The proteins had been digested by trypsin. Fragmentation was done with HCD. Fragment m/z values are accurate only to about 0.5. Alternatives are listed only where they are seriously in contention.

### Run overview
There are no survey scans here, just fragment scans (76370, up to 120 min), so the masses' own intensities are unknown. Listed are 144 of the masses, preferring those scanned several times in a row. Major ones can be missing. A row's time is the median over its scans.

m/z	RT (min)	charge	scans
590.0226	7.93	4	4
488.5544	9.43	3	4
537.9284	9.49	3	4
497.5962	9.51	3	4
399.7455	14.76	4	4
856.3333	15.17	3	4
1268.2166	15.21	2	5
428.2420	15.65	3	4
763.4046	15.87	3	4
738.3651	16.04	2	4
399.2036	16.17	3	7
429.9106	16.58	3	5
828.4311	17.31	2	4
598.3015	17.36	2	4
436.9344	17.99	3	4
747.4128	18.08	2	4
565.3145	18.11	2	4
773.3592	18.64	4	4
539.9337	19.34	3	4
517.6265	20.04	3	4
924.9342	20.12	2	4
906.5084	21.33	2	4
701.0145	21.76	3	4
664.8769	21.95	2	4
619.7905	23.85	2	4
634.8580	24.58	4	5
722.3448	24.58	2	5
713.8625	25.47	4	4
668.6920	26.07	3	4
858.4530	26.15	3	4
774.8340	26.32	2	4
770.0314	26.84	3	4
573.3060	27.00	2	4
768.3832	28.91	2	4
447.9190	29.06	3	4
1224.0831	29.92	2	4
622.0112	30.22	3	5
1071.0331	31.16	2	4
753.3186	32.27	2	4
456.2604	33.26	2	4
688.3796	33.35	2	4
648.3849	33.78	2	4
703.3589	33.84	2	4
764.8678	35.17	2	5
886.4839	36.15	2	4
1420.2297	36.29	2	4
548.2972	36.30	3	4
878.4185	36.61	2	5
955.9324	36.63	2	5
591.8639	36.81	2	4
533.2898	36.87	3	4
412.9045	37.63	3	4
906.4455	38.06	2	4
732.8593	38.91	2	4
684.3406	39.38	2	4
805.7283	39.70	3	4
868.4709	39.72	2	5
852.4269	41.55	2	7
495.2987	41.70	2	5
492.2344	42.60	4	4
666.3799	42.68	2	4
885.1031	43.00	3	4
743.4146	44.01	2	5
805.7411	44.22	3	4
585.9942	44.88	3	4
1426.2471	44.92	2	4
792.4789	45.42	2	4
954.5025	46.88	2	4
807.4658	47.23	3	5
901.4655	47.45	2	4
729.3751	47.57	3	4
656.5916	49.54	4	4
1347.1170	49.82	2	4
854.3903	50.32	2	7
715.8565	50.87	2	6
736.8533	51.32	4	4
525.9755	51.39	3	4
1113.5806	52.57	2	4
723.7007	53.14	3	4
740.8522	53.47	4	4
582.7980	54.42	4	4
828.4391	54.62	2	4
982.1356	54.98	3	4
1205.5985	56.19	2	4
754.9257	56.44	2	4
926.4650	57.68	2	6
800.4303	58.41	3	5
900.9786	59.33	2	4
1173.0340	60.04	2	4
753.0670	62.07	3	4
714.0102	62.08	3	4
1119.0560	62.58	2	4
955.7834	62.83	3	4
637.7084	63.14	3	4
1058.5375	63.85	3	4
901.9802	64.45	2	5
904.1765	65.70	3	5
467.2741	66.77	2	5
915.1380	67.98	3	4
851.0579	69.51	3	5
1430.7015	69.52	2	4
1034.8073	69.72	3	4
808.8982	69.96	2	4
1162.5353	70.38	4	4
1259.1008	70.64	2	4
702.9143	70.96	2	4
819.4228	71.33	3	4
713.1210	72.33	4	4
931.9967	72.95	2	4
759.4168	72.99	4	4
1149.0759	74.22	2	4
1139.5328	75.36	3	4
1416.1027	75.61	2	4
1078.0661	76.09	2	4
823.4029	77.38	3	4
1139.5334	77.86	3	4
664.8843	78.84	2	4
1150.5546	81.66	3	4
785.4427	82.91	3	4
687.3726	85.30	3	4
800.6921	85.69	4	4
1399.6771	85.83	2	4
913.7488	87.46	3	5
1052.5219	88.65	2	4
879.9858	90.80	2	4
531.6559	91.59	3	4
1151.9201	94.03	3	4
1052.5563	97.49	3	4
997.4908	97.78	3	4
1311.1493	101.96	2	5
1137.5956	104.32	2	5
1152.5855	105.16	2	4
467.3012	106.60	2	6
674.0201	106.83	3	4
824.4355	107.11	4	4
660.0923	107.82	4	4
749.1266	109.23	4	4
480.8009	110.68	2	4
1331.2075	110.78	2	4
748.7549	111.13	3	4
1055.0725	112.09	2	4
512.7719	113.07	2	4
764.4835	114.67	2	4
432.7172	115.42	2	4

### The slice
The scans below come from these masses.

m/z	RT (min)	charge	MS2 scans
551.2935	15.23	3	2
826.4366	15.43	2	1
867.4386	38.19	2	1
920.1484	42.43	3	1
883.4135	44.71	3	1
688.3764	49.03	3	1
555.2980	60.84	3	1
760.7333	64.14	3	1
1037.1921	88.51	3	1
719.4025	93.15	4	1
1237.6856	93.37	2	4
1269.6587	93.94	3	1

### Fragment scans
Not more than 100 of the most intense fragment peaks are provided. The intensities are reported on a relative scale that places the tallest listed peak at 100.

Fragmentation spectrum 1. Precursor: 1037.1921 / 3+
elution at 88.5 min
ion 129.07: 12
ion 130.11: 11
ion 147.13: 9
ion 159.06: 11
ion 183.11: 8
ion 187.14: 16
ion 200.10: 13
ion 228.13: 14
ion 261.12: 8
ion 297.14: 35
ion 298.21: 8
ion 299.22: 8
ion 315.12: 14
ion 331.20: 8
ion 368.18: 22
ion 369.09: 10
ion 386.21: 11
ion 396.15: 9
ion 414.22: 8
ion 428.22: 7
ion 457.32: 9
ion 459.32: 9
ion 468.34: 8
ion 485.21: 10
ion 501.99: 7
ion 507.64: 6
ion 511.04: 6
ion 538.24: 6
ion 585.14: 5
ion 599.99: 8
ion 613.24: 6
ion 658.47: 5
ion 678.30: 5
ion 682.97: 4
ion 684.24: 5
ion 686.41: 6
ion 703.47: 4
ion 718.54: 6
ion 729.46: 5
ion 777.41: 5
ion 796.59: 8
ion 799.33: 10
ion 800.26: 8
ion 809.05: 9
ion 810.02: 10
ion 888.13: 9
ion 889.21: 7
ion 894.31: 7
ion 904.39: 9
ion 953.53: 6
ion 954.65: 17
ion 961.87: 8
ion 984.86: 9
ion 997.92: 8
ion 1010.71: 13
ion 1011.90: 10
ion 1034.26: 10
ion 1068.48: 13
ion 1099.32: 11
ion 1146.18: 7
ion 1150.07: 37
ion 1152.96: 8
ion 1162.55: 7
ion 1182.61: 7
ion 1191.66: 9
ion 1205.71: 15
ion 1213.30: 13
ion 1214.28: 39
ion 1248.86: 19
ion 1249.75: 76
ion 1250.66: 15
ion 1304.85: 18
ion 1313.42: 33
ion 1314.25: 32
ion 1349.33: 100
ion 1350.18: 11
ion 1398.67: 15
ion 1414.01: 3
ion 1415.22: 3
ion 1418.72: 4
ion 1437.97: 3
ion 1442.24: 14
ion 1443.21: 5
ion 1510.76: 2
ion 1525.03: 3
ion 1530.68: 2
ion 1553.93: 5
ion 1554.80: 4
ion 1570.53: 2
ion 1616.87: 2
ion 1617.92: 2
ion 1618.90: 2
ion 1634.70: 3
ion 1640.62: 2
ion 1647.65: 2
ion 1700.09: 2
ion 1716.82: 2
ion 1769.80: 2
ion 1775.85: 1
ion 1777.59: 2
Fragment matches:
y1: 147.13
y3(2+): 159.06
y5: 459.32
y7: 658.47
y8: 729.46
y13(2+): 686.41
y15(2+): 796.59
y17: 1775.85
y19(2+): 1010.71
y20(2+): 1068.48
y21(2+): 1150.07
y24(2+): 1313.42
y26(2+): 1398.67
y27(3+): 961.87
b2: 129.07
b3: 228.13
b4: 315.12
b5: 414.22
b6: 485.21
b7: 613.24
b8: 684.24
y10-H2O: 953.53
y29-H2O(2+): 1510.76
b4-H2O: 297.14
b5-H2O: 396.15
a3: 200.10
a5: 386.21
a6: 457.32
Peptide call: AGVSVAQAQYDLMLAGYRDEEIAQAAAAVK (99%)

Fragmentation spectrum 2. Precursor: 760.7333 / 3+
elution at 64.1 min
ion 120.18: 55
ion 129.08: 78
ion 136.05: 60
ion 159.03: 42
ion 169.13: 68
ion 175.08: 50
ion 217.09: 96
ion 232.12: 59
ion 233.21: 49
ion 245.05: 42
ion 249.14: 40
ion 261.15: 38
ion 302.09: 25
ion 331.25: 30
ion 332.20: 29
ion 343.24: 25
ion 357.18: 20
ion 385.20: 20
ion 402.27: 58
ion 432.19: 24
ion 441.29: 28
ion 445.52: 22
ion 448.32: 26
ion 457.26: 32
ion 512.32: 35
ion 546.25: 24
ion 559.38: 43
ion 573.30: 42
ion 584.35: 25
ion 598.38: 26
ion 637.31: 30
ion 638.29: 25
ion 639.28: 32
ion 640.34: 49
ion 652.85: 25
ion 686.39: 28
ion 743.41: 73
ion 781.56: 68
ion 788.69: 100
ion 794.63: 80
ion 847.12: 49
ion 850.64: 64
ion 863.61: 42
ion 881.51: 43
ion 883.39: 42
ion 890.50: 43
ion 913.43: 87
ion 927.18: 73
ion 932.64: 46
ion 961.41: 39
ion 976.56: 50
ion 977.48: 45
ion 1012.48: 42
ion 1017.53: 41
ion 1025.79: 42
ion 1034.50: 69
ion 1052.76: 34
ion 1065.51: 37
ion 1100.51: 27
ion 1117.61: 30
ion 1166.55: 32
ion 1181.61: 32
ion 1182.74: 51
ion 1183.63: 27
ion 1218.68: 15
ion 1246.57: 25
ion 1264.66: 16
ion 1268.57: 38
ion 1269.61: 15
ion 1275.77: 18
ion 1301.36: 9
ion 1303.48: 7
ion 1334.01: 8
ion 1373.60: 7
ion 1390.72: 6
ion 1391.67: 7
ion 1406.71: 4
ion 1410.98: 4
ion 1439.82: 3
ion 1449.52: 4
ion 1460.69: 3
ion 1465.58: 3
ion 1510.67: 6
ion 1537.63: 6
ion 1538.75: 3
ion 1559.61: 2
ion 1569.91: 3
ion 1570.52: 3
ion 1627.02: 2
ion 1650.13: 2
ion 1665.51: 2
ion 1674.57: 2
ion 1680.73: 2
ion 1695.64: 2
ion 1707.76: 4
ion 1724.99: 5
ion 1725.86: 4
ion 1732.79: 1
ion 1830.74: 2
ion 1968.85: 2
Fragment matches:
y1: 175.08
y2: 232.12
y3: 331.25
y4: 402.27
y5: 573.30
y6: 686.39
y7: 743.41
y8: 890.50
y10: 1034.50
y11: 1181.61
y12: 1268.57
b2(2+): 136.05
b4: 441.29
b5: 512.32
b6: 640.34
b9: 913.43
b10: 1012.48
b12: 1246.57
b13: 1303.48
b14: 1390.72
b15: 1537.63
b17: 1707.76
y4-NH3: 385.20
y17-H2O(3+): 584.35
b9-H2O(2+): 448.32
b14-NH3: 1373.60
imm(F): 120.18
y12 M+1: 1269.61
b14 M+1: 1391.67
b15 M+1: 1538.75
Peptide call: NRGLAQGTDVSFGSFGLK[+43.0058]AVGR (90%)

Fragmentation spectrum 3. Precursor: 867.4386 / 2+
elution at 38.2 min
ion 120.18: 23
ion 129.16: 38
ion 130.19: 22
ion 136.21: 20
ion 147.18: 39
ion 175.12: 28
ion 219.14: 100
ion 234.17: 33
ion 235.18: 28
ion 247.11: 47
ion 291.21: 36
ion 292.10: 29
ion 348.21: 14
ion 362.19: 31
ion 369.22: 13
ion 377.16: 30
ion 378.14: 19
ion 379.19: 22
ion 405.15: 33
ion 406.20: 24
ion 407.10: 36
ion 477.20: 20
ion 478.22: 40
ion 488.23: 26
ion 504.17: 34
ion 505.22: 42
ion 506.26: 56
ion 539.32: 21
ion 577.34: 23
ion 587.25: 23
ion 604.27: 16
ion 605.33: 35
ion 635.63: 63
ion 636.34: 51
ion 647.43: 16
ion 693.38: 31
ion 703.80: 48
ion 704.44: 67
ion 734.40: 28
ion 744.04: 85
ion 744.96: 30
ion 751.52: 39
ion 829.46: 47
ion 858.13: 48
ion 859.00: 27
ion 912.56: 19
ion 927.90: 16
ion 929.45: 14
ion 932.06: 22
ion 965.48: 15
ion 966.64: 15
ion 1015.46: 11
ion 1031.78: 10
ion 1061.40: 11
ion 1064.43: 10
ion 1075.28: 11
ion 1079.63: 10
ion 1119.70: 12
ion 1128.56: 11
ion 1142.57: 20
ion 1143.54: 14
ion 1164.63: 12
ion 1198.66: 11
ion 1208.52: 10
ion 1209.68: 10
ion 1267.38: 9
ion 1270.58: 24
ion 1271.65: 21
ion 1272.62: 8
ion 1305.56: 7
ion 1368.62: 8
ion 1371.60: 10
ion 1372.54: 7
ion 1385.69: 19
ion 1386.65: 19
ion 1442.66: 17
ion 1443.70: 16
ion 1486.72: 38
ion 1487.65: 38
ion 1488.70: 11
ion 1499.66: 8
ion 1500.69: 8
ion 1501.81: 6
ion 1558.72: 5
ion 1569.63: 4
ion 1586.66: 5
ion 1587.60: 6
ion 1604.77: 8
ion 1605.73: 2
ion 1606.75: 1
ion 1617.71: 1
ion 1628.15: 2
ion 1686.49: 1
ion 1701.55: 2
Fragment matches:
y1: 147.18
y2: 234.17
y3: 291.21
y4: 362.19
y8: 929.45
y10: 1142.57
y12: 1270.58
y13: 1385.69
y13(2+): 693.38
y14: 1486.72
y14(2+): 744.04
b2: 247.11
b3: 348.21
b11: 1208.52
b12: 1371.60
b13: 1442.66
b14: 1499.66
b15: 1586.66
y1-H2O: 129.16
y8-NH3: 912.56
y13-NH3: 1368.62
b15-NH3: 1569.63
a2: 219.14
a15: 1558.72
precursor-H2O(2+): 858.13
imm(Y): 136.21
y10 M+1: 1143.54
y12 M+1: 1271.65
b12 M+1: 1372.54
y13 M+1: 1386.65
b13 M+1: 1443.70
y14 M+1: 1487.65
b14 M+1: 1500.69
b15 M+1: 1587.60
Peptide call: FVTDGANVRFTYAGSK at M+1 (99%)

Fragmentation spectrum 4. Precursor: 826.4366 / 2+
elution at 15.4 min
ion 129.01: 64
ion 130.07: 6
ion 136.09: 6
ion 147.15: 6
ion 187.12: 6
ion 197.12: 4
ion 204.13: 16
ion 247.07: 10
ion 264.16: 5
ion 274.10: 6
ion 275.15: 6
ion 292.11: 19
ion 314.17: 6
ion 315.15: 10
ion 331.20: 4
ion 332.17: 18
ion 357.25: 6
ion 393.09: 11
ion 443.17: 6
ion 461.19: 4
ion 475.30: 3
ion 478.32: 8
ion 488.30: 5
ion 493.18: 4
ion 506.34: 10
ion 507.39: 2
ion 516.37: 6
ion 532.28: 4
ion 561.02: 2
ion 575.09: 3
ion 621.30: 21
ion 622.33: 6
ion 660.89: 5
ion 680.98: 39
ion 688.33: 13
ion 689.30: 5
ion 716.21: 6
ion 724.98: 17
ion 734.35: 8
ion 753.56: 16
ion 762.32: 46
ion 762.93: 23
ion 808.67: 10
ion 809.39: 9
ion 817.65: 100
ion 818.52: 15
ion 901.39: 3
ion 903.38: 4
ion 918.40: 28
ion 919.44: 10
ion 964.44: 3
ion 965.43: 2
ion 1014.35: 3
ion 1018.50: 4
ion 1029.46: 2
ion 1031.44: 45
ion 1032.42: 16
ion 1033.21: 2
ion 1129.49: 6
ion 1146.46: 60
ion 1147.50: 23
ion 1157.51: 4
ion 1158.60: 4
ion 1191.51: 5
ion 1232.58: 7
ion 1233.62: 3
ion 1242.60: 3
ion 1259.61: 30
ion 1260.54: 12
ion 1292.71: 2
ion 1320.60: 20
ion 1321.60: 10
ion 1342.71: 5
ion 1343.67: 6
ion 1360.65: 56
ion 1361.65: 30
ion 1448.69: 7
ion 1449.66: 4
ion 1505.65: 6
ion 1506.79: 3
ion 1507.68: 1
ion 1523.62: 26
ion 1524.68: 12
Fragment matches:
y1: 147.15
y2: 204.13
y3: 332.17
y4: 461.19
y5: 532.28
y6: 688.33
y8: 918.40
y9: 1031.44
y9(2+): 516.37
y10: 1146.46
y11: 1259.61
y12: 1360.65
y12(2+): 680.98
y13: 1523.62
y13(2+): 762.32
b2: 292.11
b3: 393.09
b4: 506.34
b5: 621.30
b6: 734.35
b8: 964.44
b10: 1191.51
b11: 1320.60
b12: 1448.69
b12(2+): 724.98
y1-H2O: 129.01
y2-NH3: 187.12
y3-H2O: 314.17
y3-NH3: 315.15
y4-H2O: 443.17
y8-NH3: 901.39
y10-NH3: 1129.49
y11-NH3: 1242.60
y12-H2O: 1342.71
y12-NH3: 1343.67
b2-H2O: 274.10
b2-NH3: 275.15
b4-H2O: 488.30
a2: 264.16
a4: 478.32
a11: 1292.71
b13(2+) or y13-H2O(2+): 753.56
precursor-H2O(2+): 817.65
imm(Y): 136.09
b4 M+1: 507.39
b5 M+1: 622.33
y6 M+1: 689.30
y8 M+1: 919.44
b8 M+1: 965.43
y9 M+1: 1032.42
y10 M+1: 1147.50
y11 M+1: 1260.54
b11 M+1: 1321.60
y12 M+1: 1361.65
b12 M+1: 1449.66
y13 M+1: 1524.68
Peptide call: KYTIDLTERAEQGK (99%)

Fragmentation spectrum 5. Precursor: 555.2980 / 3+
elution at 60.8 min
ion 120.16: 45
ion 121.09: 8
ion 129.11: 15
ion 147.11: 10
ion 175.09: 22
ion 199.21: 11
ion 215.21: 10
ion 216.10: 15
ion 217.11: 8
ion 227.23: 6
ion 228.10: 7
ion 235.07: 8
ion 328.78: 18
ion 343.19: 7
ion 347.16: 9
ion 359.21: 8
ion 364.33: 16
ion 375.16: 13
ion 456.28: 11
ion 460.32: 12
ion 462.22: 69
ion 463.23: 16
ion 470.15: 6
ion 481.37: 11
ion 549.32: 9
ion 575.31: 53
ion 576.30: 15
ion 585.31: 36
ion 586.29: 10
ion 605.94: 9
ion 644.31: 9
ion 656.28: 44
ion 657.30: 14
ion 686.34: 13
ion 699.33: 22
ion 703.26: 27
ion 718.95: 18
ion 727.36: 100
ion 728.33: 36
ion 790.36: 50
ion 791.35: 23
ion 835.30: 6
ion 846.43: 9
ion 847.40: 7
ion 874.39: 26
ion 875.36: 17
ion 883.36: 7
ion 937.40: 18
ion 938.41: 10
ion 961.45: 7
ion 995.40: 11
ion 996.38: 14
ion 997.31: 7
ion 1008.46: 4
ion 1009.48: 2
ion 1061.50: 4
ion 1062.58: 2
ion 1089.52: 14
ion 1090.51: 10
Fragment matches:
y1: 175.09
y3: 375.16
y4: 462.22
y5: 575.31
y6: 703.26
y7: 790.36
y8: 937.40
y9: 1008.46
b4: 456.28
b5: 585.31
b6: 656.28
b6(2+): 328.78
b7: 727.36
b7(2+): 364.33
b8: 874.39
b9: 961.45
b9(2+): 481.37
b10: 1089.52
y6-NH3: 686.34
y8-H2O(2+): 460.32
a1: 129.11
a2: 216.10
precursor-H2O(3+): 549.32
imm(F): 120.16
y4 M+1: 463.23
y5 M+1: 576.30
b5 M+1: 586.29
b6 M+1: 657.30
b7 M+1: 728.33
y7 M+1: 791.35
b8 M+1: 875.36
y8 M+1: 938.41
y9 M+1: 1009.48
b10 M+1: 1090.51
Peptide call: RSLVEAAFSQLSAER (99%)

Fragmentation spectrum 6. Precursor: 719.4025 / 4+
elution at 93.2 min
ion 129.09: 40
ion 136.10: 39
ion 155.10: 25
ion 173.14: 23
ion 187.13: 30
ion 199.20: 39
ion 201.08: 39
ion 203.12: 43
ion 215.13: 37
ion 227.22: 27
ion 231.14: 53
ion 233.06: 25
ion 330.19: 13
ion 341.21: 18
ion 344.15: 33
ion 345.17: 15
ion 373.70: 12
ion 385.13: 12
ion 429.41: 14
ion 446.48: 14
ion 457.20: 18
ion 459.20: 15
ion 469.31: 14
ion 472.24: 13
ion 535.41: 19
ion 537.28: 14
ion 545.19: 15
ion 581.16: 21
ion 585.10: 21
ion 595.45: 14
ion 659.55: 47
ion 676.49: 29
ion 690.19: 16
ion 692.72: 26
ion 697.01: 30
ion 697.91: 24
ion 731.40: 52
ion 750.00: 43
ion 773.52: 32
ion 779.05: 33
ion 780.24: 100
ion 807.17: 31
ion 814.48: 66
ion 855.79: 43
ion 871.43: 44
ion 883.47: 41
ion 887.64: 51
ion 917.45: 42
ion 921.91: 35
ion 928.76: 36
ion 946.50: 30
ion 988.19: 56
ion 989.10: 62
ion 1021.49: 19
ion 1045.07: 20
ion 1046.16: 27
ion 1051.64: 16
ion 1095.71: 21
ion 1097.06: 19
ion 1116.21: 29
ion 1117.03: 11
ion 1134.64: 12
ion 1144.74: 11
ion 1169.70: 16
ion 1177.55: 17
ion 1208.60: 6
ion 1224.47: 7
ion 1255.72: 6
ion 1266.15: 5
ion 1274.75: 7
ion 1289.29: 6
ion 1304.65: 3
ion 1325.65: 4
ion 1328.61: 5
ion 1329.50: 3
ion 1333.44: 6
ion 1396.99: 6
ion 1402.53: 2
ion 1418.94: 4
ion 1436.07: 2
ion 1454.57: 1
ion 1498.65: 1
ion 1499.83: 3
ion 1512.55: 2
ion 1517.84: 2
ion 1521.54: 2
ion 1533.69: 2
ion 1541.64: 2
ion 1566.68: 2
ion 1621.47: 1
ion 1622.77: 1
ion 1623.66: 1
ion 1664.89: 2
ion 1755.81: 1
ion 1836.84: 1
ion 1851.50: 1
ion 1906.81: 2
Fragment matches:
y3: 385.13
y11(2+): 676.49
y12(2+): 750.00
y13(2+): 814.48
y14(2+): 871.43
y14(3+): 581.16
y17(2+): 1051.64
y18(2+): 1116.21
y22(3+): 887.64
b2: 215.13
b4: 429.41
b7: 773.52
b9: 1021.49
b10: 1134.64
y5-H2O: 595.45
b15-H2O(2+): 883.47
a2: 187.13
Peptide call: ITLTSKEFTLLEFFLRHQGEVLPR (99%)

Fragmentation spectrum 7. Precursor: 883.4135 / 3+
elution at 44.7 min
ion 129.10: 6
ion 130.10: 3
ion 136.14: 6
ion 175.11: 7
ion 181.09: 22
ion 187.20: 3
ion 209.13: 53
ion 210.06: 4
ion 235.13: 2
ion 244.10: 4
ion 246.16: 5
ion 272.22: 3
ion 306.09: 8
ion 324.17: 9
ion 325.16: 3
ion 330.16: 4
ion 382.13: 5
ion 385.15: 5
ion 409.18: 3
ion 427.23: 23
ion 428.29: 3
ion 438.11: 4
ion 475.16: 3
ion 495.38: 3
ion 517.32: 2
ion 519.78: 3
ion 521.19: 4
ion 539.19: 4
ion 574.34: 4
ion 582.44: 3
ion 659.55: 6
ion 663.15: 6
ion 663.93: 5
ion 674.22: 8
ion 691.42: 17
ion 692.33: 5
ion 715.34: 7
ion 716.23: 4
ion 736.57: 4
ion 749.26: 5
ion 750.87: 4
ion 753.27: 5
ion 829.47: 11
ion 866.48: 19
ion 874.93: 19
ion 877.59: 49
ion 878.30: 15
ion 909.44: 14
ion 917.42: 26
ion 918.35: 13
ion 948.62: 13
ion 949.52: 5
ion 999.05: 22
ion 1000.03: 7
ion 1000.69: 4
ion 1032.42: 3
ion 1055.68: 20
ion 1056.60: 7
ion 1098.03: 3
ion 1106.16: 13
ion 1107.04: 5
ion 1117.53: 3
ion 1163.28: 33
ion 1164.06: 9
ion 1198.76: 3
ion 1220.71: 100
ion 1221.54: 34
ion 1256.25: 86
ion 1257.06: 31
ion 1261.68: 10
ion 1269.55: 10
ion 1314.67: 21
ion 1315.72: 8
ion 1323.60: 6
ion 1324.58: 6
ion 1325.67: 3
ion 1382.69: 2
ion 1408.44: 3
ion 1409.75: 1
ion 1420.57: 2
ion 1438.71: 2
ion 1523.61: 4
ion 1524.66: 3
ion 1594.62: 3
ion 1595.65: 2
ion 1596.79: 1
Fragment matches:
y1: 175.11
y2: 246.16
y5: 475.16
y7: 674.22
y9: 917.42
y10: 1032.42
y13: 1323.60
y14: 1438.71
y15: 1594.62
y17(2+): 874.93
y18(2+): 948.62
y19(2+): 999.05
y20(2+): 1055.68
y21(2+): 1106.16
y22(2+): 1163.28
y23(2+): 1220.71
y24(2+): 1256.25
b2: 209.13
b3: 324.17
b4: 438.11
b5: 539.19
b7: 753.27
b13: 1382.69
b16(2+): 866.48
y3-NH3: 330.16
b3-H2O: 306.09
b5-H2O: 521.19
a2: 181.09
precursor-H2O(3+): 877.59
imm(Y): 136.14
y9 M+1: 918.35
y13 M+1: 1324.58
y15 M+1: 1595.65
Peptide call: HADNTLTFGPRDGYADGWAQAGTAR (99%)

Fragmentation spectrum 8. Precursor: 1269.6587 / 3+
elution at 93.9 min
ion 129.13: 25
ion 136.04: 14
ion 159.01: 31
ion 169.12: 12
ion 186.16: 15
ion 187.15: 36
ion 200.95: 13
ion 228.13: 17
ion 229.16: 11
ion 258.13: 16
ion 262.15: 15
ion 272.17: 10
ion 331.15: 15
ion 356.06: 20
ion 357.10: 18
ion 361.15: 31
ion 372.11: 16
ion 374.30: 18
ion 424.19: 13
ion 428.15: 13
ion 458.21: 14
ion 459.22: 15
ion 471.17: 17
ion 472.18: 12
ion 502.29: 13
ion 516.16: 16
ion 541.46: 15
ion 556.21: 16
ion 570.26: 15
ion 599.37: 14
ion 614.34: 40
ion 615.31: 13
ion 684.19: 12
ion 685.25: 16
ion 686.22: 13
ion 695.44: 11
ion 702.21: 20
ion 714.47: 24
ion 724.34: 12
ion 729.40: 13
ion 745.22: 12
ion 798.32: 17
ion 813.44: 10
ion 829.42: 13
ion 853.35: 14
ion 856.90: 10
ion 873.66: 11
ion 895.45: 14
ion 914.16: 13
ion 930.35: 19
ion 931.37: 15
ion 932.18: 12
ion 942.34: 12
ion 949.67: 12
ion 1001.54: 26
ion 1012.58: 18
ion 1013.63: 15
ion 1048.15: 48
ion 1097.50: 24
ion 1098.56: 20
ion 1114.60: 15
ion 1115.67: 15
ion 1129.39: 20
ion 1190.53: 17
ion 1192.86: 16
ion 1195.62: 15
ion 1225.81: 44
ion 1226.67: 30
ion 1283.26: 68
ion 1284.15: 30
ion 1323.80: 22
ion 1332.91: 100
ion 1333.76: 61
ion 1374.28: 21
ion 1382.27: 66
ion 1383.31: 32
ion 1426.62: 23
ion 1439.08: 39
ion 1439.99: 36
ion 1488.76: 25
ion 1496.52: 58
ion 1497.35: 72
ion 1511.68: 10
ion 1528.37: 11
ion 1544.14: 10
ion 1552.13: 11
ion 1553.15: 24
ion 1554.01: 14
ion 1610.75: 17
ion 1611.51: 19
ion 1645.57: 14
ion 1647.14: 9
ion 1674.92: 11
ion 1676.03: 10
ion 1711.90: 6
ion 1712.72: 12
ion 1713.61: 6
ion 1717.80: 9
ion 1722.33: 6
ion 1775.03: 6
Fragment matches:
y3: 374.30
y4: 502.29
y6: 714.47
y7: 829.42
y9: 1001.54
y16(2+): 873.66
y30(2+): 1610.75
y31(2+): 1674.92
b2: 187.15
b3: 258.13
b4: 372.11
b5: 459.22
b24(2+): 1225.81
y1-H2O: 129.13
y2-H2O: 228.13
b2-H2O: 169.12
b6-NH3: 570.26
a2: 159.01
y10 or b11: 1114.60
b12-H2O or y22-H2O(2+): 1195.62
imm(Y): 136.04
Peptide call: SVANSQSIDLVVDANTVAYNSSDVKDITADVLKQVK (90%)

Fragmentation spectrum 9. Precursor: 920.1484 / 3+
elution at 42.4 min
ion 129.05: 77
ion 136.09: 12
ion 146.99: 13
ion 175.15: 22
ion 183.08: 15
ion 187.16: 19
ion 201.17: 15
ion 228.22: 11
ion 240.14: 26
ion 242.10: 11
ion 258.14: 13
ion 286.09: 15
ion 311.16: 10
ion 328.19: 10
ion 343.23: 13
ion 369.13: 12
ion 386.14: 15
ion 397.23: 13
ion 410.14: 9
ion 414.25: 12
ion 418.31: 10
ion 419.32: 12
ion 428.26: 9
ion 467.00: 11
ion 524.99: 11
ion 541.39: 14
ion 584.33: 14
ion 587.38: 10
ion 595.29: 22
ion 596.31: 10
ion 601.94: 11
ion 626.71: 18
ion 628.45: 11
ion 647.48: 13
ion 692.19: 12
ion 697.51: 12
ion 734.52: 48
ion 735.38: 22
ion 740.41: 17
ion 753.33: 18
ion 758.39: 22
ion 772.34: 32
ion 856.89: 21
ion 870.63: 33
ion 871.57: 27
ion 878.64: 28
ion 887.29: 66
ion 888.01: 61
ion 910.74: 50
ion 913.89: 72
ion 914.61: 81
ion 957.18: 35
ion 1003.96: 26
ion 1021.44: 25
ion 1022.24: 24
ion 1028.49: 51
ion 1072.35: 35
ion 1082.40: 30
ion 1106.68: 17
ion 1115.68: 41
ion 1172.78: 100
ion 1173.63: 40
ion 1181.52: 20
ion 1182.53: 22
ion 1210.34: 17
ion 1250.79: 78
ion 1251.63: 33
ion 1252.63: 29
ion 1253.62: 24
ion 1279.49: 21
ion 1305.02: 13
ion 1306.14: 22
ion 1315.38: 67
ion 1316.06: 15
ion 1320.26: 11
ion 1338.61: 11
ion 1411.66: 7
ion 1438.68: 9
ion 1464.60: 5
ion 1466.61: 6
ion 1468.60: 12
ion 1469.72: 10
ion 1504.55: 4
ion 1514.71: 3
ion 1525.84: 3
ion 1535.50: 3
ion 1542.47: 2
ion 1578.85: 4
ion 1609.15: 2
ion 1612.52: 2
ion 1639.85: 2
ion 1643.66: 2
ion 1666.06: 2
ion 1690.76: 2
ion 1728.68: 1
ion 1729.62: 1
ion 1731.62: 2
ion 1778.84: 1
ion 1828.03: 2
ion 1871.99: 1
Fragment matches:
y1: 175.15
y3: 343.23
y6: 584.33
y18(2+): 957.18
y19(2+): 1021.44
y20(2+): 1072.35
y21(2+): 1115.68
y22(2+): 1172.78
y24(2+): 1250.79
y25(2+): 1315.38
b2: 258.14
b4: 414.25
b9(2+): 467.00
y2-H2O: 228.22
y8-NH3: 753.33
y25-H2O(2+): 1306.14
b2-H2O: 240.14
b4-NH3: 397.23
b14-H2O(2+): 758.39
a6: 587.38
a4 or y8(2+): 386.14
Peptide call: KEGVNSTESGLQFRVINQGEGAIPAR at M+1 (98%)

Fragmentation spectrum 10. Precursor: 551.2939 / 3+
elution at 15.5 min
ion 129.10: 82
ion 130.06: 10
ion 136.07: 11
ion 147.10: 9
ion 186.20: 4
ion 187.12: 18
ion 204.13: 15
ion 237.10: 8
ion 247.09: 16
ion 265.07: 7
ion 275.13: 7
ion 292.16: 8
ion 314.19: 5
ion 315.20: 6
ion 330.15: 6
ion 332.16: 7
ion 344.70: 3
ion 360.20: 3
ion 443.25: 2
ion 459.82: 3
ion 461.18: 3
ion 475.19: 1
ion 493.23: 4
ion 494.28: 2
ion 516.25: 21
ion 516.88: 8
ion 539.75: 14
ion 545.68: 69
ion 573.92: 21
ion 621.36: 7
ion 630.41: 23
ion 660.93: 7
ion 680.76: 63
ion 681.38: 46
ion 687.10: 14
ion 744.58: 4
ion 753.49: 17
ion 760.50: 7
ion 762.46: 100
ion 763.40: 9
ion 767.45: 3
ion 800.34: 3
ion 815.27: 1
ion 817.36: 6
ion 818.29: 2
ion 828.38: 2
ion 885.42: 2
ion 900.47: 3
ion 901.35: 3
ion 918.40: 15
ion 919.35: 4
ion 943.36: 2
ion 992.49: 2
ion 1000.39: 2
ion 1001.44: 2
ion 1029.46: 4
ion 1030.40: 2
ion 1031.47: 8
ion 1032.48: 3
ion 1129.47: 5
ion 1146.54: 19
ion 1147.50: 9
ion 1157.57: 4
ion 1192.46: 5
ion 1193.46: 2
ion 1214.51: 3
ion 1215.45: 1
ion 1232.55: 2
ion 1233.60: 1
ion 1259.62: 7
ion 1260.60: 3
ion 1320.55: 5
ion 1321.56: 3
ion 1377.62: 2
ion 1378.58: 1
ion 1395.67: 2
Same neutral mass as scan 4, at another charge and at about the same time. Recurring here: scan 4's y4, y8, y9, y9(2+), y10, y11, y12(2+) and y13(2+).
Fragment matches:
y1: 147.10
y2: 204.13
y3: 332.16
y4: 461.18
y7: 817.36
y8: 918.40
y8(2+): 459.82
y9: 1031.47
y9(2+): 516.25
y10: 1146.54
y10(2+): 573.92
y11: 1259.62
y11(2+): 630.41
y12(2+): 680.76
y13(2+): 762.46
b2: 292.16
b11: 1320.55
b11(2+): 660.93
y1-H2O: 129.10
y2-H2O: 186.20
y2-NH3: 187.12
y3-H2O: 314.19
y3-NH3: 315.20
y4-H2O: 443.25
y7-NH3: 800.34
y8-H2O: 900.47
b2-NH3: 275.13
b13(2+) or y13-H2O(2+): 753.49
precursor-H2O(3+): 545.68
imm(Y): 136.07
y7 M+1: 818.29
y8 M+1: 919.35
y9 M+1: 1032.48
y10 M+1: 1147.50
y11 M+1: 1260.60
b11 M+1: 1321.56
Peptide call: KYTIDLTERAEQGK (99%)

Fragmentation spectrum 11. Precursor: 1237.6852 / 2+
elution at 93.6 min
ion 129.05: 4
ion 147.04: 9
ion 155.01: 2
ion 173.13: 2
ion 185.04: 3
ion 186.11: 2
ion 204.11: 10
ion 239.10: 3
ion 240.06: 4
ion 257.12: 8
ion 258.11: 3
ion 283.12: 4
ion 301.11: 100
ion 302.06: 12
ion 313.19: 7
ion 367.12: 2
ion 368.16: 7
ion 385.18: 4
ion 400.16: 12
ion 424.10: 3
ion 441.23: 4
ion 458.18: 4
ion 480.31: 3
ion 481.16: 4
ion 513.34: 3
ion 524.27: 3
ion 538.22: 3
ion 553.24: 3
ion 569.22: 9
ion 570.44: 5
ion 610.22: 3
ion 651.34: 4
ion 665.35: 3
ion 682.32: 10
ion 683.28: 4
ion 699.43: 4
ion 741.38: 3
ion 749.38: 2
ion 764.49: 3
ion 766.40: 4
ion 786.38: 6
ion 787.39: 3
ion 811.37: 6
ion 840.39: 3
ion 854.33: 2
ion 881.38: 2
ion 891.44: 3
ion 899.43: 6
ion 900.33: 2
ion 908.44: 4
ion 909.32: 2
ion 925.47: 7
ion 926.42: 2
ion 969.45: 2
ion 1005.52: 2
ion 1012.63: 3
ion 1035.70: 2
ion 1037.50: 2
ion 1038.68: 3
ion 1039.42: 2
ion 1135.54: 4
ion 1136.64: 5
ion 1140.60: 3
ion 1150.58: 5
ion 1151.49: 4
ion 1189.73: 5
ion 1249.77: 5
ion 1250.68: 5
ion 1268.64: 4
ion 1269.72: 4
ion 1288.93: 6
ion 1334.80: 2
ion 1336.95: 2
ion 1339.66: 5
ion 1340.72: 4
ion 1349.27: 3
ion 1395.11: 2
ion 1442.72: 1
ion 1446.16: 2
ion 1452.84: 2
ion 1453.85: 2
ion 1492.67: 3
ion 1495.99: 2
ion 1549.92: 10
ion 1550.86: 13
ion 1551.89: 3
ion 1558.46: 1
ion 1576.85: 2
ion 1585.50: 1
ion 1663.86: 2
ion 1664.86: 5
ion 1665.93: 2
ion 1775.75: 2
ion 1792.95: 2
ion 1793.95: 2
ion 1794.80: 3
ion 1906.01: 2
Fragment matches:
y1: 147.04
y2: 204.11
y3: 301.11
y4: 400.16
y5: 513.34
y7: 699.43
y8: 786.38
y9: 899.43
y10: 1012.63
y11: 1140.60
y12: 1268.64
y13: 1339.66
y15: 1549.92
y16: 1663.86
y17: 1792.95
y18: 1906.01
b2: 185.04
b3: 313.19
b4: 441.23
b5: 569.22
b6: 682.32
b7: 811.37
b8: 925.47
b10: 1135.54
y1-H2O: 129.05
y3-H2O: 283.12
y9-H2O: 881.38
b4-NH3: 424.10
b6-NH3: 665.35
b8-NH3: 908.44
b9-NH3: 1005.52
b6 M+1: 683.28
y8 M+1: 787.39
y9 M+1: 900.33
b8-NH3 M+1: 909.32
b8 M+1: 926.42
y13 M+1: 1340.72
y17 M+1: 1793.95
Peptide call: AIQQQIENPLAQQILSGELVPGK (99%)

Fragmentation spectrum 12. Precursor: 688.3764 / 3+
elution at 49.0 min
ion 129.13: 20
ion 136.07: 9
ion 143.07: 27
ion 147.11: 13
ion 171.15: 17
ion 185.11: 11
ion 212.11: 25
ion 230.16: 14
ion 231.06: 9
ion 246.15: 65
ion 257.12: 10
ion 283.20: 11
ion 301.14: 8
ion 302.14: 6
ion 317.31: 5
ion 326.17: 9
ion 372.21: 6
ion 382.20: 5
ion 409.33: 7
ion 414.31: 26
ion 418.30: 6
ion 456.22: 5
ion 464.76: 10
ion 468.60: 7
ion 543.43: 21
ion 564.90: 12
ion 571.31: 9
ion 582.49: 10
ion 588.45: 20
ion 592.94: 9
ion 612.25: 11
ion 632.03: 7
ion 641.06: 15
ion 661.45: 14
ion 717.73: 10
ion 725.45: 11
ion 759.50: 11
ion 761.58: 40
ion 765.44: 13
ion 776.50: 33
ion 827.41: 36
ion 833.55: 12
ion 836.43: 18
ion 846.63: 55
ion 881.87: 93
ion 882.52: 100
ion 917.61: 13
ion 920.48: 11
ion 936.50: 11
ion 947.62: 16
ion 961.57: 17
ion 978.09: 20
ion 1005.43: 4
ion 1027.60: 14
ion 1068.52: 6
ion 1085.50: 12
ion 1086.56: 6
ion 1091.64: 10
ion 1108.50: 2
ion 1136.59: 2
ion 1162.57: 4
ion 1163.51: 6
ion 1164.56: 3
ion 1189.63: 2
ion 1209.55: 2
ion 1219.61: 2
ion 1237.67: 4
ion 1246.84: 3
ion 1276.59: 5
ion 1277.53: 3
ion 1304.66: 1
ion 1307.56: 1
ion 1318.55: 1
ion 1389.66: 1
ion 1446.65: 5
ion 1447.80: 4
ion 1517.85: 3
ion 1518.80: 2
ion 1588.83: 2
Fragment matches:
y2: 246.15
y10: 1085.50
y10(2+): 543.43
y11(2+): 592.94
y12(2+): 661.45
y13(2+): 717.73
y14(2+): 761.58
y16(2+): 846.63
y16(3+): 564.90
y17(2+): 881.87
y17(3+): 588.45
y18(2+): 917.61
y19(3+): 641.06
b2: 143.07
b3: 230.16
b4: 301.14
b5: 372.21
y10-NH3: 1068.52
b3-H2O: 212.11
b4-H2O: 283.20
y10 M+1: 1086.56
Peptide call: AASAAGLSIHVPFAPGRVDAR (99%)

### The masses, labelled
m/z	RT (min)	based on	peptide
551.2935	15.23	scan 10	KYTIDLTERAEQGK
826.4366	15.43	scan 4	KYTIDLTERAEQGK
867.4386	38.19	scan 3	FVTDGANVRFTYAGSK at M+1
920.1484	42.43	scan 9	KEGVNSTESGLQFRVINQGEGAIPAR at M+1
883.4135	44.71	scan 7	HADNTLTFGPRDGYADGWAQAGTAR
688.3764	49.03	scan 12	AASAAGLSIHVPFAPGRVDAR
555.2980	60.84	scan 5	RSLVEAAFSQLSAER
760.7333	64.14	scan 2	NRGLAQGTDVSFGSFGLK[+43.0058]AVGR
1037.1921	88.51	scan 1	AGVSVAQAQYDLMLAGYRDEEIAQAAAAVK
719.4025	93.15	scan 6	ITLTSKEFTLLEFFLRHQGEVLPR
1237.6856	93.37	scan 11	AIQQQIENPLAQQILSGELVPGK
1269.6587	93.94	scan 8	SVANSQSIDLVVDANTVAYNSSDVKDITADVLKQVK